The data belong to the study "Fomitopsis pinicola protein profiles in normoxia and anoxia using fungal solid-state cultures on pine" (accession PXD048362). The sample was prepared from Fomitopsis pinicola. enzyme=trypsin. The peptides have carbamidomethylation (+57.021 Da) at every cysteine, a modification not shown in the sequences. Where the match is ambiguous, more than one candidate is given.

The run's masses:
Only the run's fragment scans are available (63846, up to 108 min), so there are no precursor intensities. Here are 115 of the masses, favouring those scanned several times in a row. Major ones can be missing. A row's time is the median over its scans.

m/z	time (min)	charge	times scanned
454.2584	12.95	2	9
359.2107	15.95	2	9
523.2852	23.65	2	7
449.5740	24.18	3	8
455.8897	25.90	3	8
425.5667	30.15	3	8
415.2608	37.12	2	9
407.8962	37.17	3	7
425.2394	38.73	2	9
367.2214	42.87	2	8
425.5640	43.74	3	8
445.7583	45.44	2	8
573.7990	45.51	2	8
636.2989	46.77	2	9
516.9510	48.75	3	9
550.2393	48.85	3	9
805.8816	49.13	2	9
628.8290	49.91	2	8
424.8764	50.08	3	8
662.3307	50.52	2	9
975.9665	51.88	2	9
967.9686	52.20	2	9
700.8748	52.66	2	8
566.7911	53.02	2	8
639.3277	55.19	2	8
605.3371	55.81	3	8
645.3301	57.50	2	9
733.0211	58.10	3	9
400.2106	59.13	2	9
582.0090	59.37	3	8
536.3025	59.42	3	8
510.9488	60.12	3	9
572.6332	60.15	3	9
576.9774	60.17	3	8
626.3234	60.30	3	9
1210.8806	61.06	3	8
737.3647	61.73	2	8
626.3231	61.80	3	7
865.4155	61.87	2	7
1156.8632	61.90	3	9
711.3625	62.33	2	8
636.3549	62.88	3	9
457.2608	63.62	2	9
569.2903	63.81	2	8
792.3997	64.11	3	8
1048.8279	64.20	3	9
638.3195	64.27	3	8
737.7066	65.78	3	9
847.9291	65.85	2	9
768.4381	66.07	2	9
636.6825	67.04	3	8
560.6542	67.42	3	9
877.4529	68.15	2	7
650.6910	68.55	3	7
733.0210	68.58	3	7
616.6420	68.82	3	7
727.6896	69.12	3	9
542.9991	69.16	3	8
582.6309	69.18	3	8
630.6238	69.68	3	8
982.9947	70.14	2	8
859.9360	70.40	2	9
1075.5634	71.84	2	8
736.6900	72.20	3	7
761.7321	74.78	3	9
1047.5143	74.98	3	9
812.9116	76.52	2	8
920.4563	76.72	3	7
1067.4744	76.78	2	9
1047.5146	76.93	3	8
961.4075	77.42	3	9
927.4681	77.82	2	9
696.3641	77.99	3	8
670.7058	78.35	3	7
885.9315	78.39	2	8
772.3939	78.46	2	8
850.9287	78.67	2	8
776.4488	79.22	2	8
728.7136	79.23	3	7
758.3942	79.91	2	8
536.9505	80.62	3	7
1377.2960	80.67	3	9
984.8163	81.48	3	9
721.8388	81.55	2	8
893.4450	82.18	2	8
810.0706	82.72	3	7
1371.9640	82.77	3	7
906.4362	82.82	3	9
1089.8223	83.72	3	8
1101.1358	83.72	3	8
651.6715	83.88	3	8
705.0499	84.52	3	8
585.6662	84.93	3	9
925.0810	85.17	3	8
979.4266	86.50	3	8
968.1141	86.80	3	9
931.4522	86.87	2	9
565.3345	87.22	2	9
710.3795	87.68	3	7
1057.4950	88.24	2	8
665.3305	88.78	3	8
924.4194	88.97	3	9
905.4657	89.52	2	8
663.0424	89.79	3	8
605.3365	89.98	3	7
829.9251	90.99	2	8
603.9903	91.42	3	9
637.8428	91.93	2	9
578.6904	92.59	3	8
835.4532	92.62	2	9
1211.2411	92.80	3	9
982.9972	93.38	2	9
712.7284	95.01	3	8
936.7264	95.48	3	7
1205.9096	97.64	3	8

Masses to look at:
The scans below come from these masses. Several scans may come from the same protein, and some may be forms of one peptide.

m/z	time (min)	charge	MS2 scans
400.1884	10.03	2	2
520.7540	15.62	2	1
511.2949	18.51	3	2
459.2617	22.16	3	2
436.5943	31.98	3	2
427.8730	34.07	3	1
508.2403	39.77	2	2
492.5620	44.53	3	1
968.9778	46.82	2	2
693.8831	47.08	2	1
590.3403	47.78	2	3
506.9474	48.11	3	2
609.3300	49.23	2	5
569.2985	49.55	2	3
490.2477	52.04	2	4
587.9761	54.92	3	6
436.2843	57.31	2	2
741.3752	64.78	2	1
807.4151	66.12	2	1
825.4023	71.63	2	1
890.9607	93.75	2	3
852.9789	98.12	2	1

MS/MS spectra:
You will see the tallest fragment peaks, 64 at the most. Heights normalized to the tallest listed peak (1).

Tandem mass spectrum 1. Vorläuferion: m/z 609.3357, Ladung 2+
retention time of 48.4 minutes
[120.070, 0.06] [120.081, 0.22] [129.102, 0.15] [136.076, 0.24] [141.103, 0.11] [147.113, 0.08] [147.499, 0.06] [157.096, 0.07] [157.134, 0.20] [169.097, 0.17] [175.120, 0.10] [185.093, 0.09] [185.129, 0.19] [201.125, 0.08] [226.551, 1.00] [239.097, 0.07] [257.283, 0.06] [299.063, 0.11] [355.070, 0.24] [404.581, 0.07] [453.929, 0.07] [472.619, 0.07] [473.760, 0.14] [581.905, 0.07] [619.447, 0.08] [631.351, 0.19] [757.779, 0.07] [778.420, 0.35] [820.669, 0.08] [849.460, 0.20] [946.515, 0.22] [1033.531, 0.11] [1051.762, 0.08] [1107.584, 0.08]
Putative IDs:
- ALSPAFSNAAIR [99%]
Protein: Cytochrome P450 (FOMPIDRAFT_87477, S8DRB5, Fomitopsis schrenkii)
Marked peaks:
[120.070, 0.06][unknown] [120.081, 0.22][imm(F)] [129.102, 0.15][unknown] [136.076, 0.24][unknown] [141.103, 0.11][unknown] [147.113, 0.08][unknown] [147.499, 0.06][unknown] [157.096, 0.07][unknown] [157.134, 0.20][a2] [169.097, 0.17][unknown] [175.120, 0.10][y1] [185.093, 0.09][unknown] [185.129, 0.19][b2] [201.125, 0.08][unknown] [226.551, 1.00][unknown] [239.097, 0.07][unknown] [257.283, 0.06][unknown] [299.063, 0.11][unknown] [355.070, 0.24][unknown] [404.581, 0.07][unknown] [453.929, 0.07][unknown] [472.619, 0.07][unknown] [473.760, 0.14][y9²⁺] [581.905, 0.07][unknown] [619.447, 0.08][unknown] [631.351, 0.19][y6] [757.779, 0.07][unknown] [778.420, 0.35][y7] [820.669, 0.08][unknown] [849.460, 0.20][y8] [946.515, 0.22][y9] [1033.531, 0.11][y10] [1051.762, 0.08][unknown] [1107.584, 0.08][unknown]

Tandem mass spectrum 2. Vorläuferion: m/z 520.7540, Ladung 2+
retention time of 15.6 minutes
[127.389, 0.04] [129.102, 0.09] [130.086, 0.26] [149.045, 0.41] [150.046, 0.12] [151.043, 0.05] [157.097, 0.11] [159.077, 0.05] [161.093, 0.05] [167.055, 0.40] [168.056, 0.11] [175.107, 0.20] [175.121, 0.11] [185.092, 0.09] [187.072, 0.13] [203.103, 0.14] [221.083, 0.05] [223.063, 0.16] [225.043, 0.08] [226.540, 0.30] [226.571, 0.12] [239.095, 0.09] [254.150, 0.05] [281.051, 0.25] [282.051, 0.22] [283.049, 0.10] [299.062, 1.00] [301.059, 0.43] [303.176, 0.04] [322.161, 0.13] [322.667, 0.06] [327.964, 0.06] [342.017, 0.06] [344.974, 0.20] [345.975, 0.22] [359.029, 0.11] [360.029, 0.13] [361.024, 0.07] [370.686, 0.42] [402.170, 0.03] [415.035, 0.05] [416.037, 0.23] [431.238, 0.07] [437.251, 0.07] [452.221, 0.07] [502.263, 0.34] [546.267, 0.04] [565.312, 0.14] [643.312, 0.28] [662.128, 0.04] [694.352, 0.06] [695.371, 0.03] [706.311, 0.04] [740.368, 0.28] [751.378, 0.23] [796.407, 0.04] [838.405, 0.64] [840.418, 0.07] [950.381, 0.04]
Putative IDs:
- TTSGEQYVR [99%]
Protein: Phosphoglycerate mutase-like protein (FOMPIDRAFT_1030641, S8E9J0, Fomitopsis schrenkii)
Marked peaks:
[127.389, 0.04][unknown] [129.102, 0.09][unknown] [130.086, 0.26][unknown] [149.045, 0.41][unknown] [150.046, 0.12][unknown] [151.043, 0.05][unknown] [157.097, 0.11][unknown] [159.077, 0.05][unknown] [161.093, 0.05][unknown] [167.055, 0.40][unknown] [168.056, 0.11][unknown] [175.107, 0.20][a2] [175.121, 0.11][y1] [185.092, 0.09][b2-H2O] [187.072, 0.13][unknown] [203.103, 0.14][b2] [221.083, 0.05][unknown] [223.063, 0.16][unknown] [225.043, 0.08][unknown] [226.540, 0.30][unknown] [226.571, 0.12][unknown] [239.095, 0.09][unknown] [254.150, 0.05][unknown] [281.051, 0.25][unknown] [282.051, 0.22][unknown] [283.049, 0.10][unknown] [299.062, 1.00][unknown] [301.059, 0.43][unknown] [303.176, 0.04][unknown] [322.161, 0.13][unknown] [322.667, 0.06][unknown] [327.964, 0.06][unknown] [342.017, 0.06][unknown] [344.974, 0.20][unknown] [345.975, 0.22][unknown] [359.029, 0.11][unknown] [360.029, 0.13][unknown] [361.024, 0.07][unknown] [370.686, 0.42][unknown] [402.170, 0.03][unknown] [415.035, 0.05][unknown] [416.037, 0.23][unknown] [431.238, 0.07][unknown] [437.251, 0.07][y3] [452.221, 0.07][unknown] [502.263, 0.34][unknown] [546.267, 0.04][unknown] [565.312, 0.14][y4] [643.312, 0.28][unknown] [662.128, 0.04][unknown] [694.352, 0.06][y5] [695.371, 0.03][unknown] [706.311, 0.04][unknown] [740.368, 0.28][unknown] [751.378, 0.23][y6] [796.407, 0.04][unknown] [838.405, 0.64][y7] [840.418, 0.07][unknown] [950.381, 0.04][unknown]

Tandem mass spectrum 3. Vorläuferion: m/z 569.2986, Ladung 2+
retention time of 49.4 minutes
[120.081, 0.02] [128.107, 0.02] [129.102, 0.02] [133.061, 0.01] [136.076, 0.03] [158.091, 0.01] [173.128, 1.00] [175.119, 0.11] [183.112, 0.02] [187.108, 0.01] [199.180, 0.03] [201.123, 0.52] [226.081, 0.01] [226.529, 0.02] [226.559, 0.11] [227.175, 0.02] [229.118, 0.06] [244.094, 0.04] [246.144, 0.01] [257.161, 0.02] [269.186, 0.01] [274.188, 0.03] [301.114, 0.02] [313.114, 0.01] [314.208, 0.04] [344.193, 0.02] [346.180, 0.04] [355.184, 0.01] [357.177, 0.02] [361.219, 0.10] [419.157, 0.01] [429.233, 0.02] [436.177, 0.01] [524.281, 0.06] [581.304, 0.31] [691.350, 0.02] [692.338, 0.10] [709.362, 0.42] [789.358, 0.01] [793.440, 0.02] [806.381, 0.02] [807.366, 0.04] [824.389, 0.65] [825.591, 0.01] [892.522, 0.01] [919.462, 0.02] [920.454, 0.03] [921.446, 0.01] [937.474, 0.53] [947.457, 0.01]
Putative IDs:
- SLLDQGYSVR [99%]
Protein: NAD-binding protein (FOMPIDRAFT_162620, S8F2T9, Fomitopsis schrenkii)
Marked peaks:
[120.081, 0.02][unknown] [128.107, 0.02][unknown] [129.102, 0.02][unknown] [133.061, 0.01][unknown] [136.076, 0.03][imm(Y)] [158.091, 0.01][y1-NH3] [173.128, 1.00][a2] [175.119, 0.11][y1] [183.112, 0.02][b2-H2O] [187.108, 0.01][internal SV] [199.180, 0.03][internal LL-CO] [201.123, 0.52][b2] [226.081, 0.01][unknown] [226.529, 0.02][unknown] [226.559, 0.11][unknown] [227.175, 0.02][internal LL] [229.118, 0.06][internal LD] [244.094, 0.04][internal DQ] [246.144, 0.01][unknown] [257.161, 0.02][y2-NH3] [269.186, 0.01][unknown] [274.188, 0.03][y2] [301.114, 0.02][internal DQG] [313.114, 0.01][unknown] [314.208, 0.04][b3] [344.193, 0.02][y3-NH3] [346.180, 0.04][y6-H2O²⁺] [355.184, 0.01][y6²⁺] [357.177, 0.02][internal LDQ] [361.219, 0.10][y3] [419.157, 0.01][unknown] [429.233, 0.02][b4] [436.177, 0.01][unknown] [524.281, 0.06][y4] [581.304, 0.31][y5] [691.350, 0.02][y6-H2O] [692.338, 0.10][y6-NH3] [709.362, 0.42][y6] [789.358, 0.01][unknown] [793.440, 0.02][unknown] [806.381, 0.02][y7-H2O] [807.366, 0.04][y7-NH3] [824.389, 0.65][y7] [825.591, 0.01][unknown] [892.522, 0.01][unknown] [919.462, 0.02][y8-H2O] [920.454, 0.03][y8-NH3] [921.446, 0.01][unknown] [937.474, 0.53][y8] [947.457, 0.01][unknown]

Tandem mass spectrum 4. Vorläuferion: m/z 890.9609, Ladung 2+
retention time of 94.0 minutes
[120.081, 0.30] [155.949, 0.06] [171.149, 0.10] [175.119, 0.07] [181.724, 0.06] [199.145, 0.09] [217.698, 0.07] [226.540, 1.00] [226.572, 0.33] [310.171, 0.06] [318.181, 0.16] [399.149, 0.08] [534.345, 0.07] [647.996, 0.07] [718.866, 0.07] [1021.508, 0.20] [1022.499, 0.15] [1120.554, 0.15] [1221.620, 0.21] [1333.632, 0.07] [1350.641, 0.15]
Putative IDs:
- LGFLETVNEEDIFVR [99%]
Protein: Phosphoglycerate mutase-like protein (FOMPIDRAFT_1030641, S8E9J0, Fomitopsis schrenkii)
Marked peaks:
[120.081, 0.30][imm(F)] [155.949, 0.06][unknown] [171.149, 0.10][unknown] [175.119, 0.07][y1] [181.724, 0.06][unknown] [199.145, 0.09][unknown] [217.698, 0.07][unknown] [226.540, 1.00][unknown] [226.572, 0.33][unknown] [310.171, 0.06][unknown] [318.181, 0.16][b3] [399.149, 0.08][unknown] [534.345, 0.07][y4] [647.996, 0.07][unknown] [718.866, 0.07][unknown] [1021.508, 0.20][y8] [1022.499, 0.15][unknown] [1120.554, 0.15][y9] [1221.620, 0.21][y10] [1333.632, 0.07][y11-NH3] [1350.641, 0.15][y11]

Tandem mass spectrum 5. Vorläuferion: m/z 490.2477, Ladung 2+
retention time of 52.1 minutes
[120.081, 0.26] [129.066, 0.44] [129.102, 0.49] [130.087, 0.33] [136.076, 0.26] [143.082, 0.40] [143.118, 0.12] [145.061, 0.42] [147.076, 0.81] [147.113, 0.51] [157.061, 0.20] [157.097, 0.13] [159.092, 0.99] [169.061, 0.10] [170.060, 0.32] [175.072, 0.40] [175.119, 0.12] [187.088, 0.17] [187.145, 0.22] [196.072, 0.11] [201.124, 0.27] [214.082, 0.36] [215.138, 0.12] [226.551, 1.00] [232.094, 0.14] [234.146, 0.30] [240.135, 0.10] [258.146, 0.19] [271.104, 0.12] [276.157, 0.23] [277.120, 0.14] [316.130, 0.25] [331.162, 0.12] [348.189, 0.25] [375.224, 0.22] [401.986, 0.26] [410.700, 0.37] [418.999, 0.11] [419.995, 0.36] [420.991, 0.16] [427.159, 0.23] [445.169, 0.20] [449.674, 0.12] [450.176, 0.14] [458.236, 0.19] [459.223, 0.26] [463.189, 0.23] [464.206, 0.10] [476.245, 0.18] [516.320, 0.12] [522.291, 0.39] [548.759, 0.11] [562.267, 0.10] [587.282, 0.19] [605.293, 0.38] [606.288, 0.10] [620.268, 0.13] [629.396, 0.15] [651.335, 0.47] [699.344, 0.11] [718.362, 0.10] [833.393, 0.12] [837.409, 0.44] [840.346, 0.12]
Putative IDs:
- AAWEFVEK [99%]
Protein: NAD-binding protein (FOMPIDRAFT_162620, S8F2T9, Fomitopsis schrenkii)
Marked peaks:
[120.081, 0.26][imm(F)] [129.066, 0.44][unknown] [129.102, 0.49][y1-H2O] [130.087, 0.33][y1-NH3] [136.076, 0.26][unknown] [143.082, 0.40][b2] [143.118, 0.12][unknown] [145.061, 0.42][unknown] [147.076, 0.81][unknown] [147.113, 0.51][y1] [157.061, 0.20][unknown] [157.097, 0.13][unknown] [159.092, 0.99][imm(W)] [169.061, 0.10][unknown] [170.060, 0.32][unknown] [175.072, 0.40][unknown] [175.119, 0.12][unknown] [187.088, 0.17][unknown] [187.145, 0.22][unknown] [196.072, 0.11][unknown] [201.124, 0.27][unknown] [214.082, 0.36][unknown] [215.138, 0.12][unknown] [226.551, 1.00][unknown] [232.094, 0.14][unknown] [234.146, 0.30][unknown] [240.135, 0.10][unknown] [258.146, 0.19][y2-H2O] [271.104, 0.12][unknown] [276.157, 0.23][y2] [277.120, 0.14][unknown] [316.130, 0.25][unknown] [331.162, 0.12][unknown] [348.189, 0.25][unknown] [375.224, 0.22][y3] [401.986, 0.26][unknown] [410.700, 0.37][y6-NH3²⁺] [418.999, 0.11][unknown] [419.995, 0.36][unknown] [420.991, 0.16][unknown] [427.159, 0.23][unknown] [445.169, 0.20][unknown] [449.674, 0.12][unknown] [450.176, 0.14][unknown] [458.236, 0.19][unknown] [459.223, 0.26][unknown] [463.189, 0.23][unknown] [464.206, 0.10][unknown] [476.245, 0.18][unknown] [516.320, 0.12][unknown] [522.291, 0.39][y4] [548.759, 0.11][unknown] [562.267, 0.10][internal WEFV] [587.282, 0.19][unknown] [605.293, 0.38][unknown] [606.288, 0.10][unknown] [620.268, 0.13][unknown] [629.396, 0.15][unknown] [651.335, 0.47][y5] [699.344, 0.11][unknown] [718.362, 0.10][unknown] [833.393, 0.12][b7] [837.409, 0.44][y6] [840.346, 0.12][unknown]

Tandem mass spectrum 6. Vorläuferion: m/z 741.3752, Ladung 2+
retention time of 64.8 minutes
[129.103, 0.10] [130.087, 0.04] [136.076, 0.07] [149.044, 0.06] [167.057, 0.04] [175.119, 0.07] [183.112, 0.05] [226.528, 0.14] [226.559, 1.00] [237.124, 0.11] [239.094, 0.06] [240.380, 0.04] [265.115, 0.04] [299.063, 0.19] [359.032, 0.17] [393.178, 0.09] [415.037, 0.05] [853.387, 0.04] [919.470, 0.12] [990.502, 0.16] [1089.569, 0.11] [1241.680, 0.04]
Putative IDs:
- TYQVAGGILTGMDR [90%]
Protein: Phosphoglycerate mutase-like protein (FOMPIDRAFT_1030641, S8E9J0, Fomitopsis schrenkii)
Marked peaks:
[129.103, 0.10][unknown] [130.087, 0.04][unknown] [136.076, 0.07][imm(Y)] [149.044, 0.06][unknown] [167.057, 0.04][unknown] [175.119, 0.07][y1] [183.112, 0.05][unknown] [226.528, 0.14][unknown] [226.559, 1.00][unknown] [237.124, 0.11][a2] [239.094, 0.06][unknown] [240.380, 0.04][unknown] [265.115, 0.04][b2] [299.063, 0.19][unknown] [359.032, 0.17][unknown] [393.178, 0.09][b3] [415.037, 0.05][unknown] [853.387, 0.04][unknown] [919.470, 0.12][y9] [990.502, 0.16][y10] [1089.569, 0.11][y11] [1241.680, 0.04][unknown]

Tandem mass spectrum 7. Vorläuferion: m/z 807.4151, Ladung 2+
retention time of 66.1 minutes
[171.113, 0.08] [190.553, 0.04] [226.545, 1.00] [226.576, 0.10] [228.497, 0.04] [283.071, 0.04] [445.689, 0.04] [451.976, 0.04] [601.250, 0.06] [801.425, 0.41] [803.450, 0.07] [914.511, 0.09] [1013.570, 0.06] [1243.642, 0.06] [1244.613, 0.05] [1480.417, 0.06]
Putative IDs:
- VAAEDDVIPLSTPMR [90%]
Protein: Cytochrome P450 (FOMPIDRAFT_87477, S8DRB5, Fomitopsis schrenkii)
Marked peaks:
[171.113, 0.08][b2] [190.553, 0.04][unknown] [226.545, 1.00][unknown] [226.576, 0.10][unknown] [228.497, 0.04][unknown] [283.071, 0.04][unknown] [445.689, 0.04][unknown] [451.976, 0.04][unknown] [601.250, 0.06][b6] [801.425, 0.41][y7] [803.450, 0.07][unknown] [914.511, 0.09][y8] [1013.570, 0.06][y9] [1243.642, 0.06][y11] [1244.613, 0.05][unknown] [1480.417, 0.06][unknown]

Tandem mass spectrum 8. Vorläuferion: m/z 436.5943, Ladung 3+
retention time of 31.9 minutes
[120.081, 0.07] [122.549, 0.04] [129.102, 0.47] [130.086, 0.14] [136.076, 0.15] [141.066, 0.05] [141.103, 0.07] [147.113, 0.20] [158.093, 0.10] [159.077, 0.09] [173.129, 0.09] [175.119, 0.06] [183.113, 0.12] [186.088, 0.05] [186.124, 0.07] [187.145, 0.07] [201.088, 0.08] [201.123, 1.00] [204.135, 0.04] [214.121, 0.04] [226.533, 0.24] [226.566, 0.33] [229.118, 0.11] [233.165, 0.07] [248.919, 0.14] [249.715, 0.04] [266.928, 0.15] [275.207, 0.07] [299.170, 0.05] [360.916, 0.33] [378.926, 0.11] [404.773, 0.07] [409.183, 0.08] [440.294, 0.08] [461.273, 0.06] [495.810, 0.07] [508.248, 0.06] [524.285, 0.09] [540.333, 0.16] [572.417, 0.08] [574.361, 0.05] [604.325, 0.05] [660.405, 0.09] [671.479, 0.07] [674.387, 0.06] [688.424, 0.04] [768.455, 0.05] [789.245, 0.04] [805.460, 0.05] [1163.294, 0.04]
Putative IDs:
- DLAEAHVLAIKK [99%]
Protein: NAD-binding protein (FOMPIDRAFT_162620, S8F2T9, Fomitopsis schrenkii)
Marked peaks:
[120.081, 0.07][unknown] [122.549, 0.04][unknown] [129.102, 0.47][y1-H2O] [130.086, 0.14][y1-NH3] [136.076, 0.15][unknown] [141.066, 0.05][unknown] [141.103, 0.07][unknown] [147.113, 0.20][y1] [158.093, 0.10][unknown] [159.077, 0.09][unknown] [173.129, 0.09][unknown] [175.119, 0.06][unknown] [183.113, 0.12][unknown] [186.088, 0.05][unknown] [186.124, 0.07][unknown] [187.145, 0.07][unknown] [201.088, 0.08][unknown] [201.123, 1.00][a2] [204.135, 0.04][unknown] [214.121, 0.04][unknown] [226.533, 0.24][unknown] [226.566, 0.33][unknown] [229.118, 0.11][b2] [233.165, 0.07][unknown] [248.919, 0.14][unknown] [249.715, 0.04][unknown] [266.928, 0.15][unknown] [275.207, 0.07][y2] [299.170, 0.05][unknown] [360.916, 0.33][unknown] [378.926, 0.11][unknown] [404.773, 0.07][y7²⁺] [409.183, 0.08][internal AEAH] [440.294, 0.08][y8²⁺] [461.273, 0.06][unknown] [495.810, 0.07][y9-H2O²⁺] [508.248, 0.06][unknown] [524.285, 0.09][unknown] [540.333, 0.16][y10²⁺] [572.417, 0.08][y5] [574.361, 0.05][unknown] [604.325, 0.05][unknown] [660.405, 0.09][unknown] [671.479, 0.07][y6] [674.387, 0.06][unknown] [688.424, 0.04][unknown] [768.455, 0.05][unknown] [789.245, 0.04][unknown] [805.460, 0.05][unknown] [1163.294, 0.04][unknown]

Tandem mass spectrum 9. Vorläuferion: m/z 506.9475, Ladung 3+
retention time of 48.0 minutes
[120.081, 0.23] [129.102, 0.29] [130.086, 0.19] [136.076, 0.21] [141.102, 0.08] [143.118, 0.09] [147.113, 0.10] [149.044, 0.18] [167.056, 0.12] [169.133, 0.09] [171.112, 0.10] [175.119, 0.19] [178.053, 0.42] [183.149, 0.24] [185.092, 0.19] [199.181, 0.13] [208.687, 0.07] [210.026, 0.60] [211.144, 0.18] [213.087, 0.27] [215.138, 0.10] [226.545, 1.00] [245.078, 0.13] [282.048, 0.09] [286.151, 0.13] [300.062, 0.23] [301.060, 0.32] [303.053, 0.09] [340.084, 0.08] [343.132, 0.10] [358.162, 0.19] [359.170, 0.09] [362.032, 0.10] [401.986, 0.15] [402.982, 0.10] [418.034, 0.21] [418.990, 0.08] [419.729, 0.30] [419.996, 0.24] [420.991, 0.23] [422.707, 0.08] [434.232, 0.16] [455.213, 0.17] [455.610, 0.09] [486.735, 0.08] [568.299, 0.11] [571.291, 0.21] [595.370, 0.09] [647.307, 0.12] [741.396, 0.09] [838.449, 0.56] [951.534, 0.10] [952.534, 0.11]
Putative IDs:
- PDELIIPAVHGTTR [99%]
Protein: NAD-binding protein (FOMPIDRAFT_162620, S8F2T9, Fomitopsis schrenkii)
Marked peaks:
[120.081, 0.23][unknown] [129.102, 0.29][unknown] [130.086, 0.19][unknown] [136.076, 0.21][unknown] [141.102, 0.08][unknown] [143.118, 0.09][unknown] [147.113, 0.10][unknown] [149.044, 0.18][unknown] [167.056, 0.12][unknown] [169.133, 0.09][unknown] [171.112, 0.10][unknown] [175.119, 0.19][y1] [178.053, 0.42][unknown] [183.149, 0.24][unknown] [185.092, 0.19][a2] [199.181, 0.13][unknown] [208.687, 0.07][unknown] [210.026, 0.60][unknown] [211.144, 0.18][unknown] [213.087, 0.27][b2] [215.138, 0.10][unknown] [226.545, 1.00][unknown] [245.078, 0.13][unknown] [282.048, 0.09][unknown] [286.151, 0.13][y5²⁺] [300.062, 0.23][unknown] [301.060, 0.32][unknown] [303.053, 0.09][unknown] [340.084, 0.08][unknown] [343.132, 0.10][unknown] [358.162, 0.19][internal DEL] [359.170, 0.09][unknown] [362.032, 0.10][unknown] [401.986, 0.15][unknown] [402.982, 0.10][unknown] [418.034, 0.21][unknown] [418.990, 0.08][unknown] [419.729, 0.30][y8²⁺] [419.996, 0.24][unknown] [420.991, 0.23][unknown] [422.707, 0.08][unknown] [434.232, 0.16][y4] [455.213, 0.17][b4] [455.610, 0.09][unknown] [486.735, 0.08][unknown] [568.299, 0.11][b5] [571.291, 0.21][y5] [595.370, 0.09][unknown] [647.307, 0.12][unknown] [741.396, 0.09][y7] [838.449, 0.56][y8] [951.534, 0.10][y9] [952.534, 0.11][y9 13C]

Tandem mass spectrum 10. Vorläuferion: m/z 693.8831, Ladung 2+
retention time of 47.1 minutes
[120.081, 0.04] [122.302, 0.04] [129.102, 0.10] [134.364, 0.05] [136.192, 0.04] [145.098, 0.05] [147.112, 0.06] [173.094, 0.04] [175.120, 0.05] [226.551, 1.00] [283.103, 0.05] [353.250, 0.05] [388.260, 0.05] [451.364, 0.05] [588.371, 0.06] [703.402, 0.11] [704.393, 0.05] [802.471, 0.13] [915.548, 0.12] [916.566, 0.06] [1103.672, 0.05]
Putative IDs:
- ATNGQLVDSIAVAK [99%]
Protein: Cytochrome P450 (FOMPIDRAFT_87477, S8DRB5, Fomitopsis schrenkii)
Marked peaks:
[120.081, 0.04][unknown] [122.302, 0.04][unknown] [129.102, 0.10][y1-H2O] [134.364, 0.05][unknown] [136.192, 0.04][unknown] [145.098, 0.05][a2] [147.112, 0.06][y1] [173.094, 0.04][b2] [175.120, 0.05][unknown] [226.551, 1.00][unknown] [283.103, 0.05][unknown] [353.250, 0.05][unknown] [388.260, 0.05][y4] [451.364, 0.05][unknown] [588.371, 0.06][y6] [703.402, 0.11][y7] [704.393, 0.05][unknown] [802.471, 0.13][y8] [915.548, 0.12][y9] [916.566, 0.06][unknown] [1103.672, 0.05][unknown]

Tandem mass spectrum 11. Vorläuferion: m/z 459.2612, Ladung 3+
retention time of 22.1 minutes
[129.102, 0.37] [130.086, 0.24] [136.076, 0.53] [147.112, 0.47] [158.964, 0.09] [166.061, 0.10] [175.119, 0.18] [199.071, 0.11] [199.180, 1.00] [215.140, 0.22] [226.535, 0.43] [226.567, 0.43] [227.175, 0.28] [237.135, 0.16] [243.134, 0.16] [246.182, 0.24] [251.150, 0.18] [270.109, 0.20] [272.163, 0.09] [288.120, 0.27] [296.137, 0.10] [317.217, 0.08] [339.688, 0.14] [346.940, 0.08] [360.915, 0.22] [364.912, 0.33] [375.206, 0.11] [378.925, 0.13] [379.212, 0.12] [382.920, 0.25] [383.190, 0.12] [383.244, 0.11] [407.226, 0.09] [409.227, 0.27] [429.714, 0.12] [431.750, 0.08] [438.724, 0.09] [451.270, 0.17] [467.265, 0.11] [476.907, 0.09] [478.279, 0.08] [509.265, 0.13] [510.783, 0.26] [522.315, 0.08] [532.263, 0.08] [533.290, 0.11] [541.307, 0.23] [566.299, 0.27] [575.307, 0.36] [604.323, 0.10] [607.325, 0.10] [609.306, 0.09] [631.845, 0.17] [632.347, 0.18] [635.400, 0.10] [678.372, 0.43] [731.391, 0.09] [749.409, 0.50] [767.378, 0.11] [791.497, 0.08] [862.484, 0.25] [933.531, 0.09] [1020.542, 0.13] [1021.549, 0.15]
Putative IDs:
- ILESALAHGTHVK [99%]
Protein: NAD-binding protein (FOMPIDRAFT_162620, S8F2T9, Fomitopsis schrenkii)
Marked peaks:
[129.102, 0.37][y1-H2O] [130.086, 0.24][y1-NH3] [136.076, 0.53][unknown] [147.112, 0.47][y1] [158.964, 0.09][unknown] [166.061, 0.10][unknown] [175.119, 0.18][unknown] [199.071, 0.11][unknown] [199.180, 1.00][a2] [215.140, 0.22][internal LE-CO] [226.535, 0.43][unknown] [226.567, 0.43][unknown] [227.175, 0.28][b2] [237.135, 0.16][internal HV] [243.134, 0.16][internal LE] [246.182, 0.24][y2] [251.150, 0.18][unknown] [270.109, 0.20][internal ESA-H2O] [272.163, 0.09][internal SAL] [288.120, 0.27][internal ESA] [296.137, 0.10][internal HGT] [317.217, 0.08][unknown] [339.688, 0.14][y6²⁺] [346.940, 0.08][unknown] [360.915, 0.22][unknown] [364.912, 0.33][unknown] [375.206, 0.11][y7²⁺] [378.925, 0.13][unknown] [379.212, 0.12][unknown] [382.920, 0.25][unknown] [383.190, 0.12][unknown] [383.244, 0.11][y3] [407.226, 0.09][unknown] [409.227, 0.27][b8-H2O²⁺] [429.714, 0.12][unknown] [431.750, 0.08][y8²⁺] [438.724, 0.09][unknown] [451.270, 0.17][unknown] [467.265, 0.11][y9²⁺] [476.907, 0.09][unknown] [478.279, 0.08][unknown] [509.265, 0.13][unknown] [510.783, 0.26][y10²⁺] [522.315, 0.08][unknown] [532.263, 0.08][unknown] [533.290, 0.11][unknown] [541.307, 0.23][y5] [566.299, 0.27][y11-H2O²⁺] [575.307, 0.36][y11²⁺] [604.323, 0.10][unknown] [607.325, 0.10][unknown] [609.306, 0.09][unknown] [631.845, 0.17][y12²⁺] [632.347, 0.18][y12²⁺ 13C] [635.400, 0.10][unknown] [678.372, 0.43][y6] [731.391, 0.09][y7-H2O] [749.409, 0.50][y7] [767.378, 0.11][unknown] [791.497, 0.08][unknown] [862.484, 0.25][y8] [933.531, 0.09][y9] [1020.542, 0.13][y10] [1021.549, 0.15][y10 13C]

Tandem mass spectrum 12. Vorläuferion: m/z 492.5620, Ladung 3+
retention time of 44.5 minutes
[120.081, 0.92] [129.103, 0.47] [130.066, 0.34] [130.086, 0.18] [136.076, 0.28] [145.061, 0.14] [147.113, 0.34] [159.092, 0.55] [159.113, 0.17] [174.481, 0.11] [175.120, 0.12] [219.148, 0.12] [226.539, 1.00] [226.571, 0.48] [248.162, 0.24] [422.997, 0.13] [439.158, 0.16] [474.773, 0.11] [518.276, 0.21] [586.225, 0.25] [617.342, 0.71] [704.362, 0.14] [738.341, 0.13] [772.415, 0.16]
Putative IDs:
- HGEDFWSVYAHK [98%]
Protein: Phosphoglycerate mutase-like protein (FOMPIDRAFT_1030641, S8E9J0, Fomitopsis schrenkii)
Marked peaks:
[120.081, 0.92][imm(F)] [129.103, 0.47][y1-H2O] [130.066, 0.34][unknown] [130.086, 0.18][y1-NH3] [136.076, 0.28][imm(Y)] [145.061, 0.14][unknown] [147.113, 0.34][y1] [159.092, 0.55][imm(W)] [159.113, 0.17][unknown] [174.481, 0.11][unknown] [175.120, 0.12][unknown] [219.148, 0.12][unknown] [226.539, 1.00][unknown] [226.571, 0.48][unknown] [248.162, 0.24][unknown] [422.997, 0.13][unknown] [439.158, 0.16][b4] [474.773, 0.11][unknown] [518.276, 0.21][y4] [586.225, 0.25][b5] [617.342, 0.71][y5] [704.362, 0.14][unknown] [738.341, 0.13][p²⁺] [772.415, 0.16][unknown]

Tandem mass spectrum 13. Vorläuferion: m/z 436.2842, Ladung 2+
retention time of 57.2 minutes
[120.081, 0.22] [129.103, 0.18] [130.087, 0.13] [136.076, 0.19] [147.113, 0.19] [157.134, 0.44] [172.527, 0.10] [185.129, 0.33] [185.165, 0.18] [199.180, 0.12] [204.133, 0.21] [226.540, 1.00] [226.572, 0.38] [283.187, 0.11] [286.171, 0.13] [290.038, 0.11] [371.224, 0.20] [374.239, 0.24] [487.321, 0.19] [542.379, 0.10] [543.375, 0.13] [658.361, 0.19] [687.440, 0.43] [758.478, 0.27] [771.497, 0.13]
Putative IDs:
- LASLLGIGK [99%]
Protein: Phosphoglycerate mutase-like protein (FOMPIDRAFT_1030641, S8E9J0, Fomitopsis schrenkii)
Marked peaks:
[120.081, 0.22][unknown] [129.103, 0.18][y1-H2O] [130.087, 0.13][y1-NH3] [136.076, 0.19][unknown] [147.113, 0.19][y1] [157.134, 0.44][a2] [172.527, 0.10][unknown] [185.129, 0.33][b2] [185.165, 0.18][unknown] [199.180, 0.12][unknown] [204.133, 0.21][y2] [226.540, 1.00][unknown] [226.572, 0.38][unknown] [283.187, 0.11][unknown] [286.171, 0.13][unknown] [290.038, 0.11][unknown] [371.224, 0.20][unknown] [374.239, 0.24][y4] [487.321, 0.19][y5] [542.379, 0.10][unknown] [543.375, 0.13][unknown] [658.361, 0.19][unknown] [687.440, 0.43][y7] [758.478, 0.27][y8] [771.497, 0.13][unknown]

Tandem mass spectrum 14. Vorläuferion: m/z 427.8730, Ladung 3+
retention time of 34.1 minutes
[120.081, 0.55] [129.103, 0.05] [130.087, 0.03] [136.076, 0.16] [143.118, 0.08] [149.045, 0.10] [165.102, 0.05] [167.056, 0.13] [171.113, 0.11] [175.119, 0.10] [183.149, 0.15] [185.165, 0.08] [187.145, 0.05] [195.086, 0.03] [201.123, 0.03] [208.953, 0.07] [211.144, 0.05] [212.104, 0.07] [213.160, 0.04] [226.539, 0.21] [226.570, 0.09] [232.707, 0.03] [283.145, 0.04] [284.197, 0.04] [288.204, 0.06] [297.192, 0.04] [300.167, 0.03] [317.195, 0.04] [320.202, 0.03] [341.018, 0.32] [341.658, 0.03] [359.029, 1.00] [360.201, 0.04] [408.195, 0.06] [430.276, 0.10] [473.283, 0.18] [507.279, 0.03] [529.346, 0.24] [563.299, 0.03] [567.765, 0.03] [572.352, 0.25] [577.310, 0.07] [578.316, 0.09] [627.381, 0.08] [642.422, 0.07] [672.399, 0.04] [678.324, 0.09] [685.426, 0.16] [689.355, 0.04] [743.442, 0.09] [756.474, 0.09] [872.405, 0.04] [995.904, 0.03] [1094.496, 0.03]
Putative IDs:
- FYVGHDGSMIR [99%]
Protein: Phosphoglycerate mutase-like protein (FOMPIDRAFT_1030641, S8E9J0, Fomitopsis schrenkii)
Marked peaks:
[120.081, 0.55][imm(F)] [129.103, 0.05][unknown] [130.087, 0.03][unknown] [136.076, 0.16][imm(Y)] [143.118, 0.08][unknown] [149.045, 0.10][unknown] [165.102, 0.05][unknown] [167.056, 0.13][unknown] [171.113, 0.11][unknown] [175.119, 0.10][y1] [183.149, 0.15][unknown] [185.165, 0.08][unknown] [187.145, 0.05][unknown] [195.086, 0.03][unknown] [201.123, 0.03][unknown] [208.953, 0.07][unknown] [211.144, 0.05][unknown] [212.104, 0.07][unknown] [213.160, 0.04][unknown] [226.539, 0.21][unknown] [226.570, 0.09][unknown] [232.707, 0.03][unknown] [283.145, 0.04][a2] [284.197, 0.04][unknown] [288.204, 0.06][y2] [297.192, 0.04][unknown] [300.167, 0.03][unknown] [317.195, 0.04][unknown] [320.202, 0.03][unknown] [341.018, 0.32][unknown] [341.658, 0.03][unknown] [359.029, 1.00][unknown] [360.201, 0.04][unknown] [408.195, 0.06][y7²⁺] [430.276, 0.10][unknown] [473.283, 0.18][unknown] [507.279, 0.03][unknown] [529.346, 0.24][unknown] [563.299, 0.03][y5] [567.765, 0.03][y10²⁺] [572.352, 0.25][unknown] [577.310, 0.07][unknown] [578.316, 0.09][unknown] [627.381, 0.08][unknown] [642.422, 0.07][unknown] [672.399, 0.04][unknown] [678.324, 0.09][y6] [685.426, 0.16][unknown] [689.355, 0.04][unknown] [743.442, 0.09][unknown] [756.474, 0.09][unknown] [872.405, 0.04][y8] [995.904, 0.03][unknown] [1094.496, 0.03][unknown]

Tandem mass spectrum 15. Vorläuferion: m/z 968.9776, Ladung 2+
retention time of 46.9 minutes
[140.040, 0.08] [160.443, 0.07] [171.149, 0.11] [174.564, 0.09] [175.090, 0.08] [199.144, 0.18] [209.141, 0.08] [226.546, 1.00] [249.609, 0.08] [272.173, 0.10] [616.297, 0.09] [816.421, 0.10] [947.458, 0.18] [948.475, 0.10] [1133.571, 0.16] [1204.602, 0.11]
Putative IDs:
- VVVTSSCASVMTVQSEPR [90%]
Protein: NAD-binding protein (FOMPIDRAFT_162620, S8F2T9, Fomitopsis schrenkii)
Marked peaks:
[140.040, 0.08][unknown] [160.443, 0.07][unknown] [171.149, 0.11][a2] [174.564, 0.09][unknown] [175.090, 0.08][unknown] [199.144, 0.18][b2] [209.141, 0.08][unknown] [226.546, 1.00][unknown] [249.609, 0.08][unknown] [272.173, 0.10][y2] [616.297, 0.09][y5] [816.421, 0.10][y7] [947.458, 0.18][y8] [948.475, 0.10][unknown] [1133.571, 0.16][y10] [1204.602, 0.11][y11]

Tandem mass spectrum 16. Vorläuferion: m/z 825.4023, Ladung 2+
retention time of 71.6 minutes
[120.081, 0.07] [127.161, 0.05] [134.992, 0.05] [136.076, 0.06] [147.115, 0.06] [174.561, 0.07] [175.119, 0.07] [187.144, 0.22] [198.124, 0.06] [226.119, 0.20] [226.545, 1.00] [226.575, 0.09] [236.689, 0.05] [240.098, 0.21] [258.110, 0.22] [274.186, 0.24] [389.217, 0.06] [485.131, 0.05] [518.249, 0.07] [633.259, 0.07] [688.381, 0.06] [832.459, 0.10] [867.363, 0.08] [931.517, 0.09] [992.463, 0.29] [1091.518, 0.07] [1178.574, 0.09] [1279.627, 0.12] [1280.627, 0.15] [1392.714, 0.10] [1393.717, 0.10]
Putative IDs:
- EQLTSVGSCWIDVR [99%]
Protein: NAD-binding protein (FOMPIDRAFT_162620, S8F2T9, Fomitopsis schrenkii)
Marked peaks:
[120.081, 0.07][unknown] [127.161, 0.05][unknown] [134.992, 0.05][unknown] [136.076, 0.06][unknown] [147.115, 0.06][unknown] [174.561, 0.07][unknown] [175.119, 0.07][y1] [187.144, 0.22][unknown] [198.124, 0.06][unknown] [226.119, 0.20][unknown] [226.545, 1.00][unknown] [226.575, 0.09][unknown] [236.689, 0.05][unknown] [240.098, 0.21][b2-H2O] [258.110, 0.22][b2] [274.186, 0.24][y2] [389.217, 0.06][y3] [485.131, 0.05][unknown] [518.249, 0.07][unknown] [633.259, 0.07][unknown] [688.381, 0.06][y5] [832.459, 0.10][unknown] [867.363, 0.08][unknown] [931.517, 0.09][unknown] [992.463, 0.29][y8] [1091.518, 0.07][y9] [1178.574, 0.09][y10] [1279.627, 0.12][y11] [1280.627, 0.15][y11 13C] [1392.714, 0.10][y12] [1393.717, 0.10][y12 13C]

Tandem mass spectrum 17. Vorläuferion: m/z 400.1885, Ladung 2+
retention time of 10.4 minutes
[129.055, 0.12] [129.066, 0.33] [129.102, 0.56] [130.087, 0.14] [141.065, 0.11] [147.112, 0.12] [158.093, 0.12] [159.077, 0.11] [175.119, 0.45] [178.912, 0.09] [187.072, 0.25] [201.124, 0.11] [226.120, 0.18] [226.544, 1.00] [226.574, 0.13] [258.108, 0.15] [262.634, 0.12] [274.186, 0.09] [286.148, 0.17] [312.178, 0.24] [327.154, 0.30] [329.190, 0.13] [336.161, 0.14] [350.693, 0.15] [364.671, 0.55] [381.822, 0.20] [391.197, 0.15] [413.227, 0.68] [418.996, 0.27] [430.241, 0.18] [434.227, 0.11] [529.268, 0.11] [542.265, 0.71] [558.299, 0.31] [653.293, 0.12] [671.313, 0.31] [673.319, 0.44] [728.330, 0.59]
Putative IDs:
- AGEETHR [99%]
Protein: Phosphoglycerate mutase-like protein (FOMPIDRAFT_1030641, S8E9J0, Fomitopsis schrenkii)
Marked peaks:
[129.055, 0.12][unknown] [129.066, 0.33][b2] [129.102, 0.56][unknown] [130.087, 0.14][unknown] [141.065, 0.11][unknown] [147.112, 0.12][unknown] [158.093, 0.12][y1-NH3] [159.077, 0.11][internal GE-CO] [175.119, 0.45][y1] [178.912, 0.09][unknown] [187.072, 0.25][internal GE] [201.124, 0.11][unknown] [226.120, 0.18][unknown] [226.544, 1.00][unknown] [226.574, 0.13][unknown] [258.108, 0.15][b3] [262.634, 0.12][y4-H2O²⁺] [274.186, 0.09][unknown] [286.148, 0.17][unknown] [312.178, 0.24][y2] [327.154, 0.30][y5-H2O²⁺] [329.190, 0.13][unknown] [336.161, 0.14][y5²⁺] [350.693, 0.15][unknown] [364.671, 0.55][y6²⁺] [381.822, 0.20][unknown] [391.197, 0.15][unknown] [413.227, 0.68][y3] [418.996, 0.27][unknown] [430.241, 0.18][unknown] [434.227, 0.11][unknown] [529.268, 0.11][unknown] [542.265, 0.71][y4] [558.299, 0.31][unknown] [653.293, 0.12][y5-H2O] [671.313, 0.31][y5] [673.319, 0.44][unknown] [728.330, 0.59][y6]

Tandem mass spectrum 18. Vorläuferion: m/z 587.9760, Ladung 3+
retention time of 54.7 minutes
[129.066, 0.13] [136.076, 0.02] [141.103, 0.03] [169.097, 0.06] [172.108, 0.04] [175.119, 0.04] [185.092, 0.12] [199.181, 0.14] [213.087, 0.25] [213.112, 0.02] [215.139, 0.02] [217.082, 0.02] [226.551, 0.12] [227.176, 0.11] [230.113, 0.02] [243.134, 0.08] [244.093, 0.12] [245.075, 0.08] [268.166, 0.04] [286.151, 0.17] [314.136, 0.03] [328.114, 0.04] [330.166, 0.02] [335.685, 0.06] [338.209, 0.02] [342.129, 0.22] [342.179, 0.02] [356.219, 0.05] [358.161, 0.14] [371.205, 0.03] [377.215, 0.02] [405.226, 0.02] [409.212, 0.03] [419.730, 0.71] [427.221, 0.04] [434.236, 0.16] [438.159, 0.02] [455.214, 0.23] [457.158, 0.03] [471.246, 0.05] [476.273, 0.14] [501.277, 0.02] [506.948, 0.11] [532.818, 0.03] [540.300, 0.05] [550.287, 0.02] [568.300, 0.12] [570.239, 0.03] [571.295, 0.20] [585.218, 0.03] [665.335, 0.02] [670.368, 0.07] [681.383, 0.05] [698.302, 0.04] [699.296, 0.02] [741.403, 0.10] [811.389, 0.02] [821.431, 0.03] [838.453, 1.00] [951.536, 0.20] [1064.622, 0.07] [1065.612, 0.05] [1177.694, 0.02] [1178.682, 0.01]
Against scan 9, this peptide measures about 243.09 Da heavier. Shared peaks include scan 9's y1, y4, y5, y5²⁺, y7, y8, y8²⁺ and y9. Moved by the same mass: that scan's b4 to 698.302 (b7 here), b5 to 811.389 (b8 here).
Putative IDs:
- AGDPDELIIPAVHGTTR [99%]
Protein: NAD-binding protein (FOMPIDRAFT_162620, S8F2T9, Fomitopsis schrenkii)
Marked peaks:
[129.066, 0.13][b2] [136.076, 0.02][unknown] [141.103, 0.03][internal PA-CO] [169.097, 0.06][internal PA] [172.108, 0.04][unknown] [175.119, 0.04][y1] [185.092, 0.12][internal DP-CO] [199.181, 0.14][internal LI-CO] [213.087, 0.25][internal DP] [213.112, 0.02][unknown] [215.139, 0.02][internal EL-CO] [217.082, 0.02][internal DE-CO] [226.551, 0.12][unknown] [227.176, 0.11][internal LI] [230.113, 0.02][unknown] [243.134, 0.08][internal EL] [244.093, 0.12][b3] [245.075, 0.08][internal DE] [268.166, 0.04][internal PAV] [286.151, 0.17][y5²⁺] [314.136, 0.03][unknown] [328.114, 0.04][internal DPD] [330.166, 0.02][unknown] [335.685, 0.06][y6²⁺] [338.209, 0.02][internal ELI-H2O] [342.129, 0.22][internal PDE] [342.179, 0.02][unknown] [356.219, 0.05][internal ELI] [358.161, 0.14][internal DEL] [371.205, 0.03][y7²⁺] [377.215, 0.02][y3] [405.226, 0.02][internal PAVH] [409.212, 0.03][unknown] [419.730, 0.71][y8²⁺] [427.221, 0.04][unknown] [434.236, 0.16][y4] [438.159, 0.02][b5-H2O] [455.214, 0.23][internal PDEL] [457.158, 0.03][internal DPDE] [471.246, 0.05][internal DELI] [476.273, 0.14][y9²⁺] [501.277, 0.02][unknown] [506.948, 0.11][y14³⁺] [532.818, 0.03][y10²⁺] [540.300, 0.05][unknown] [550.287, 0.02][unknown] [568.300, 0.12][internal PDELI] [570.239, 0.03][unknown] [571.295, 0.20][y5] [585.218, 0.03][b6] [665.335, 0.02][unknown] [670.368, 0.07][y6] [681.383, 0.05][internal PDELII] [698.302, 0.04][b7] [699.296, 0.02][unknown] [741.403, 0.10][y7] [811.389, 0.02][b8] [821.431, 0.03][y8-NH3] [838.453, 1.00][y8] [951.536, 0.20][y9] [1064.622, 0.07][y10] [1065.612, 0.05][unknown] [1177.694, 0.02][unknown] [1178.682, 0.01][unknown]

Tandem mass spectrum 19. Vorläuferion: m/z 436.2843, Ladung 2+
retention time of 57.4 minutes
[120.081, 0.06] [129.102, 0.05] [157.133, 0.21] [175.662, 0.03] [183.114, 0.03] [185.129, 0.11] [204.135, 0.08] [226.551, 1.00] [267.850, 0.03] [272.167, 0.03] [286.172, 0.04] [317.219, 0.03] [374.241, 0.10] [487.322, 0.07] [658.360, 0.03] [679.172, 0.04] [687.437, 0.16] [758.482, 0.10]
Same precursor as scan 13 and at about the same time. The peaks in common include that scan's b2, y2, y4, y5, y7 and y8.
Putative IDs:
- LASLLGIGK [99%]
Protein: Phosphoglycerate mutase-like protein (FOMPIDRAFT_1030641, S8E9J0, Fomitopsis schrenkii)
Marked peaks:
[120.081, 0.06][unknown] [129.102, 0.05][y1-H2O] [157.133, 0.21][a2] [175.662, 0.03][unknown] [183.114, 0.03][unknown] [185.129, 0.11][b2] [204.135, 0.08][y2] [226.551, 1.00][unknown] [267.850, 0.03][unknown] [272.167, 0.03][unknown] [286.172, 0.04][unknown] [317.219, 0.03][y3] [374.241, 0.10][y4] [487.322, 0.07][y5] [658.360, 0.03][unknown] [679.172, 0.04][unknown] [687.437, 0.16][y7] [758.482, 0.10][y8]

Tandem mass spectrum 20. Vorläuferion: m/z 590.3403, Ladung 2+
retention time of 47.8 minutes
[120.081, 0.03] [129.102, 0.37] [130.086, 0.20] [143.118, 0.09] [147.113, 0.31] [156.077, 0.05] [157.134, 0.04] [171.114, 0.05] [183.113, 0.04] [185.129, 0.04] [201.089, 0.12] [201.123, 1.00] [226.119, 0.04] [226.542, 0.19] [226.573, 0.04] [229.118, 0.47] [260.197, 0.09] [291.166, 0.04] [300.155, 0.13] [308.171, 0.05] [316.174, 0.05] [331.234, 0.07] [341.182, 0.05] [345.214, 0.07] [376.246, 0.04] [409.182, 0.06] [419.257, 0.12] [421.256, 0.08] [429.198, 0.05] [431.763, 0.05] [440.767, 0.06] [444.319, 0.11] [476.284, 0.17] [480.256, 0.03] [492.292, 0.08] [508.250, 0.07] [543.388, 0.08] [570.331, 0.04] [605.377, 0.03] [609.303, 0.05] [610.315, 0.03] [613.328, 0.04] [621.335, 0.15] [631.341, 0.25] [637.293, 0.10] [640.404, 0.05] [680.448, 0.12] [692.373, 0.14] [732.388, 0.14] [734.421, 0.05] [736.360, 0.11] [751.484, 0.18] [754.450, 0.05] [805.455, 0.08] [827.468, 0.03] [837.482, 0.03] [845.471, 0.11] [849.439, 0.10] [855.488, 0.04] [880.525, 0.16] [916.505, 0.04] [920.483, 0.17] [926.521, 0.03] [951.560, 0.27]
Compared with scan 8, the neutral mass is about 128.10 Da lighter. The peaks in common include that scan's b2 and y1. Moved by the same mass, divided by the ion's charge: that scan's y5 to 444.319 (y4 here), y6 to 543.388 (y5 here), y8²⁺ to 376.246 (y7²⁺ here), y10²⁺ to 476.284 (y9²⁺ here).
Putative IDs:
- DLAEAHVLAIK [99%]
Protein: NAD-binding protein (FOMPIDRAFT_162620, S8F2T9, Fomitopsis schrenkii)
Marked peaks:
[120.081, 0.03][unknown] [129.102, 0.37][y1-H2O] [130.086, 0.20][y1-NH3] [143.118, 0.09][unknown] [147.113, 0.31][y1] [156.077, 0.05][unknown] [157.134, 0.04][internal LA-CO] [171.114, 0.05][unknown] [183.113, 0.04][unknown] [185.129, 0.04][internal LA] [201.089, 0.12][internal AE] [201.123, 1.00][a2] [226.119, 0.04][unknown] [226.542, 0.19][unknown] [226.573, 0.04][unknown] [229.118, 0.47][b2] [260.197, 0.09][y2] [291.166, 0.04][unknown] [300.155, 0.13][b3] [308.171, 0.05][internal AHV] [316.174, 0.05][unknown] [331.234, 0.07][y3] [341.182, 0.05][unknown] [345.214, 0.07][unknown] [376.246, 0.04][y7²⁺] [409.182, 0.06][internal AEAH] [419.257, 0.12][unknown] [421.256, 0.08][internal AHVL] [429.198, 0.05][b4] [431.763, 0.05][y8-H2O²⁺] [440.767, 0.06][y8²⁺] [444.319, 0.11][y4] [476.284, 0.17][y9²⁺] [480.256, 0.03][unknown] [492.292, 0.08][unknown] [508.250, 0.07][unknown] [543.388, 0.08][y5] [570.331, 0.04][unknown] [605.377, 0.03][unknown] [609.303, 0.05][a6] [610.315, 0.03][unknown] [613.328, 0.04][unknown] [621.335, 0.15][unknown] [631.341, 0.25][unknown] [637.293, 0.10][b6] [640.404, 0.05][unknown] [680.448, 0.12][y6] [692.373, 0.14][unknown] [732.388, 0.14][unknown] [734.421, 0.05][unknown] [736.360, 0.11][b7] [751.484, 0.18][y7] [754.450, 0.05][unknown] [805.455, 0.08][unknown] [827.468, 0.03][unknown] [837.482, 0.03][unknown] [845.471, 0.11][unknown] [849.439, 0.10][b8] [855.488, 0.04][unknown] [880.525, 0.16][y8] [916.505, 0.04][unknown] [920.483, 0.17][b9] [926.521, 0.03][unknown] [951.560, 0.27][y9]
Further peaks fit a co-eluting peptide: GLKLDLNTALTPDKGSK, charge 3, m/z 591.00; its peaks: 171.114: b2, 291.166: y3, 631.341: y6, 640.404: b6, 732.388: y7, 754.450: b7, 845.471: y8, 855.488: b8, 916.505: y9

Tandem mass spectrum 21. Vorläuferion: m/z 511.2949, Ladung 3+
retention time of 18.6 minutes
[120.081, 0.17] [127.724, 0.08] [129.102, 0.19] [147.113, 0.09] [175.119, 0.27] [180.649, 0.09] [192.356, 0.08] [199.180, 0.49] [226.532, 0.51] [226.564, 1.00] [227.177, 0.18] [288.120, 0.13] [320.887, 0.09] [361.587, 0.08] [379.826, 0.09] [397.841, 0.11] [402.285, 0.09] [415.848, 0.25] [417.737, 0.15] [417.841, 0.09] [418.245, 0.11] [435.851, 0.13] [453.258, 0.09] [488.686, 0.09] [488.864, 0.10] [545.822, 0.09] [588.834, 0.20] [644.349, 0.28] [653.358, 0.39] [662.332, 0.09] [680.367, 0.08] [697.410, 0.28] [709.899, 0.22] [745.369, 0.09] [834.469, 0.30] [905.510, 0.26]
Against scan 11, this peptide measures about 156.10 Da heavier. Shared peaks include that scan's b2. Shifted by that mass, divided by the ion's charge: scan 11's y2 to 402.285 (y3 here), y5 to 697.410 (y6 here), y6 to 834.469 (y7 here), y6²⁺ to 417.737 (y7²⁺ here), y7 to 905.510 (y8 here).
Putative IDs:
- ILESALAHGTHVKR [99%]
Protein: NAD-binding protein (FOMPIDRAFT_162620, S8F2T9, Fomitopsis schrenkii)
Marked peaks:
[120.081, 0.17][unknown] [127.724, 0.08][unknown] [129.102, 0.19][unknown] [147.113, 0.09][unknown] [175.119, 0.27][y1] [180.649, 0.09][unknown] [192.356, 0.08][unknown] [199.180, 0.49][a2] [226.532, 0.51][unknown] [226.564, 1.00][unknown] [227.177, 0.18][b2] [288.120, 0.13][internal ESA] [320.887, 0.09][unknown] [361.587, 0.08][unknown] [379.826, 0.09][unknown] [397.841, 0.11][unknown] [402.285, 0.09][y3] [415.848, 0.25][unknown] [417.737, 0.15][y7²⁺] [417.841, 0.09][unknown] [418.245, 0.11][b8²⁺] [435.851, 0.13][unknown] [453.258, 0.09][y8²⁺] [488.686, 0.09][unknown] [488.864, 0.10][unknown] [545.822, 0.09][unknown] [588.834, 0.20][y11²⁺] [644.349, 0.28][y12-H2O²⁺] [653.358, 0.39][y12²⁺] [662.332, 0.09][unknown] [680.367, 0.08][unknown] [697.410, 0.28][y6] [709.899, 0.22][y13²⁺] [745.369, 0.09][unknown] [834.469, 0.30][y7] [905.510, 0.26][y8]

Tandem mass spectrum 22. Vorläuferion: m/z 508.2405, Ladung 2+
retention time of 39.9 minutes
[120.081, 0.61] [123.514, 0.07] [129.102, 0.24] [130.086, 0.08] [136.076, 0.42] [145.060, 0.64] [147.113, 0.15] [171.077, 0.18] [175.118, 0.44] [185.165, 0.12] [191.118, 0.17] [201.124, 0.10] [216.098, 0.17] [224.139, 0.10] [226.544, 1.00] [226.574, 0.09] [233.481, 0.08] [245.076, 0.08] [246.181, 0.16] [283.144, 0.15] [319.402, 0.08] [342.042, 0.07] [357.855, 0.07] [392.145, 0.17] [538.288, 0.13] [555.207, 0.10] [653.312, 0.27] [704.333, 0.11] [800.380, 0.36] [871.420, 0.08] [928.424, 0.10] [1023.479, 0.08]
Putative IDs:
- SGAFDEYVK [99%]
Protein: NAD-binding protein (FOMPIDRAFT_162620, S8F2T9, Fomitopsis schrenkii)
Marked peaks:
[120.081, 0.61][imm(F)] [123.514, 0.07][unknown] [129.102, 0.24][y1-H2O] [130.086, 0.08][y1-NH3] [136.076, 0.42][imm(Y)] [145.060, 0.64][b2] [147.113, 0.15][y1] [171.077, 0.18][unknown] [175.118, 0.44][unknown] [185.165, 0.12][unknown] [191.118, 0.17][unknown] [201.124, 0.10][unknown] [216.098, 0.17][b3] [224.139, 0.10][unknown] [226.544, 1.00][unknown] [226.574, 0.09][unknown] [233.481, 0.08][unknown] [245.076, 0.08][internal DE] [246.181, 0.16][y2] [283.144, 0.15][unknown] [319.402, 0.08][unknown] [342.042, 0.07][unknown] [357.855, 0.07][unknown] [392.145, 0.17][internal FDE] [538.288, 0.13][y4] [555.207, 0.10][internal FDEY] [653.312, 0.27][y5] [704.333, 0.11][unknown] [800.380, 0.36][y6] [871.420, 0.08][y7] [928.424, 0.10][unknown] [1023.479, 0.08][unknown]

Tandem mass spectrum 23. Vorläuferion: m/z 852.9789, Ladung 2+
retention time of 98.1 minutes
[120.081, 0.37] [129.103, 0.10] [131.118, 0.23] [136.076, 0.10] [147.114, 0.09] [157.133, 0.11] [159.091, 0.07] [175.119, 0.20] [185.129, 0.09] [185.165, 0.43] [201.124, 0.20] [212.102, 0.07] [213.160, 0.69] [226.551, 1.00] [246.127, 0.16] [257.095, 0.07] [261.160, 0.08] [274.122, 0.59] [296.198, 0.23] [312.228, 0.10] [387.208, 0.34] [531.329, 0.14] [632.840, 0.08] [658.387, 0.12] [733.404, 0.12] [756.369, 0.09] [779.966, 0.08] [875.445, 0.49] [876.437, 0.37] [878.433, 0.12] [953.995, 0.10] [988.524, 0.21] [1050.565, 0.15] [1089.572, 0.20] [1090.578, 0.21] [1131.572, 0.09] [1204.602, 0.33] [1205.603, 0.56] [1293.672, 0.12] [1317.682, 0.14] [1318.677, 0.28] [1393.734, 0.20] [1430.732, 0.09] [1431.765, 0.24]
Putative IDs:
- VLVTGANGFIAMWVVK [90%]
Protein: NAD-binding protein (FOMPIDRAFT_162620, S8F2T9, Fomitopsis schrenkii)
Marked peaks:
[120.081, 0.37][imm(F)] [129.103, 0.10][y1-H2O] [131.118, 0.23][unknown] [136.076, 0.10][unknown] [147.114, 0.09][y1] [157.133, 0.11][unknown] [159.091, 0.07][imm(W)] [175.119, 0.20][unknown] [185.129, 0.09][unknown] [185.165, 0.43][a2] [201.124, 0.20][unknown] [212.102, 0.07][unknown] [213.160, 0.69][b2] [226.551, 1.00][unknown] [246.127, 0.16][unknown] [257.095, 0.07][unknown] [261.160, 0.08][unknown] [274.122, 0.59][unknown] [296.198, 0.23][unknown] [312.228, 0.10][b3] [387.208, 0.34][unknown] [531.329, 0.14][y4] [632.840, 0.08][unknown] [658.387, 0.12][unknown] [733.404, 0.12][y6] [756.369, 0.09][unknown] [779.966, 0.08][unknown] [875.445, 0.49][unknown] [876.437, 0.37][unknown] [878.433, 0.12][unknown] [953.995, 0.10][unknown] [988.524, 0.21][unknown] [1050.565, 0.15][y9] [1089.572, 0.20][unknown] [1090.578, 0.21][unknown] [1131.572, 0.09][unknown] [1204.602, 0.33][unknown] [1205.603, 0.56][unknown] [1293.672, 0.12][unknown] [1317.682, 0.14][unknown] [1318.677, 0.28][unknown] [1393.734, 0.20][y13] [1430.732, 0.09][unknown] [1431.765, 0.24][unknown]
Further peaks fit a co-eluting peptide: LCLIDTIGCGLEALR, charge 2, m/z 852.44; its peaks: 175.119: y1, 274.122: b2, 387.208: b3, 658.387: y6, 875.445: y8, 988.524: y9, 1089.572: y10, 1204.602: y11, 1317.682: y12

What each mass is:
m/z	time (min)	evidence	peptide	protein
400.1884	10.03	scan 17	AGEETHR	Phosphoglycerate mutase-like protein (S8E9J0)
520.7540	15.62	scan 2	TTSGEQYVR	Phosphoglycerate mutase-like protein (S8E9J0)
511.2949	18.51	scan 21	ILESALAHGTHVKR	NAD-binding protein (S8F2T9)
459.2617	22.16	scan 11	ILESALAHGTHVK	NAD-binding protein (S8F2T9)
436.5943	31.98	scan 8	DLAEAHVLAIKK	NAD-binding protein (S8F2T9)
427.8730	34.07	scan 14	FYVGHDGSMIR	Phosphoglycerate mutase-like protein (S8E9J0)
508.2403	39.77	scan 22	SGAFDEYVK	NAD-binding protein (S8F2T9)
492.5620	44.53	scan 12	HGEDFWSVYAHK	Phosphoglycerate mutase-like protein (S8E9J0)
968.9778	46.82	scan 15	VVVTSSCASVMTVQSEPR	NAD-binding protein (S8F2T9)
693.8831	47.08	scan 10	ATNGQLVDSIAVAK	Cytochrome P450 (S8DRB5)
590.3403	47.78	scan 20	DLAEAHVLAIK	NAD-binding protein (S8F2T9)
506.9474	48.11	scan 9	PDELIIPAVHGTTR	NAD-binding protein (S8F2T9)
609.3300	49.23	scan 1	ALSPAFSNAAIR	Cytochrome P450 (S8DRB5)
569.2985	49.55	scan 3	SLLDQGYSVR	NAD-binding protein (S8F2T9)
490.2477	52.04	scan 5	AAWEFVEK	NAD-binding protein (S8F2T9)
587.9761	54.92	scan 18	AGDPDELIIPAVHGTTR	NAD-binding protein (S8F2T9)
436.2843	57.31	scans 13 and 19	LASLLGIGK	Phosphoglycerate mutase-like protein (S8E9J0)
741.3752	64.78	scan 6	TYQVAGGILTGMDR	Phosphoglycerate mutase-like protein (S8E9J0)
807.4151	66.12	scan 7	VAAEDDVIPLSTPMR	Cytochrome P450 (S8DRB5)
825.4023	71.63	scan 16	EQLTSVGSCWIDVR	NAD-binding protein (S8F2T9)
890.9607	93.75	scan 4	LGFLETVNEEDIFVR	Phosphoglycerate mutase-like protein (S8E9J0)
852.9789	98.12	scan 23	VLVTGANGFIAMWVVK	NAD-binding protein (S8F2T9)

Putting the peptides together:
- Scans 1, 7 and 10: 3 peptides of Cytochrome P450 (FOMPIDRAFT_87477, S8DRB5, Fomitopsis schrenkii). These scans cover residues 137-148 and 385-413 of its 533 residues.
- Scans 2, 4, 6, 12, 13, 14, 17 and 19: 7 peptides of Phosphoglycerate mutase-like protein (FOMPIDRAFT_1030641, S8E9J0, Fomitopsis schrenkii). These scans cover residues 161-187, 194-207, 354-360, 363-382 and 402-410 of its 448 residues.
- Scans 3, 5, 8, 9, 11, 15, 16, 18, 20, 21, 22 and 23: 12 peptides of NAD-binding protein (FOMPIDRAFT_162620, S8F2T9, Fomitopsis schrenkii). These scans cover residues 9-34, 68-76, 92-140, 178-185 and 235-260 of its 342 residues.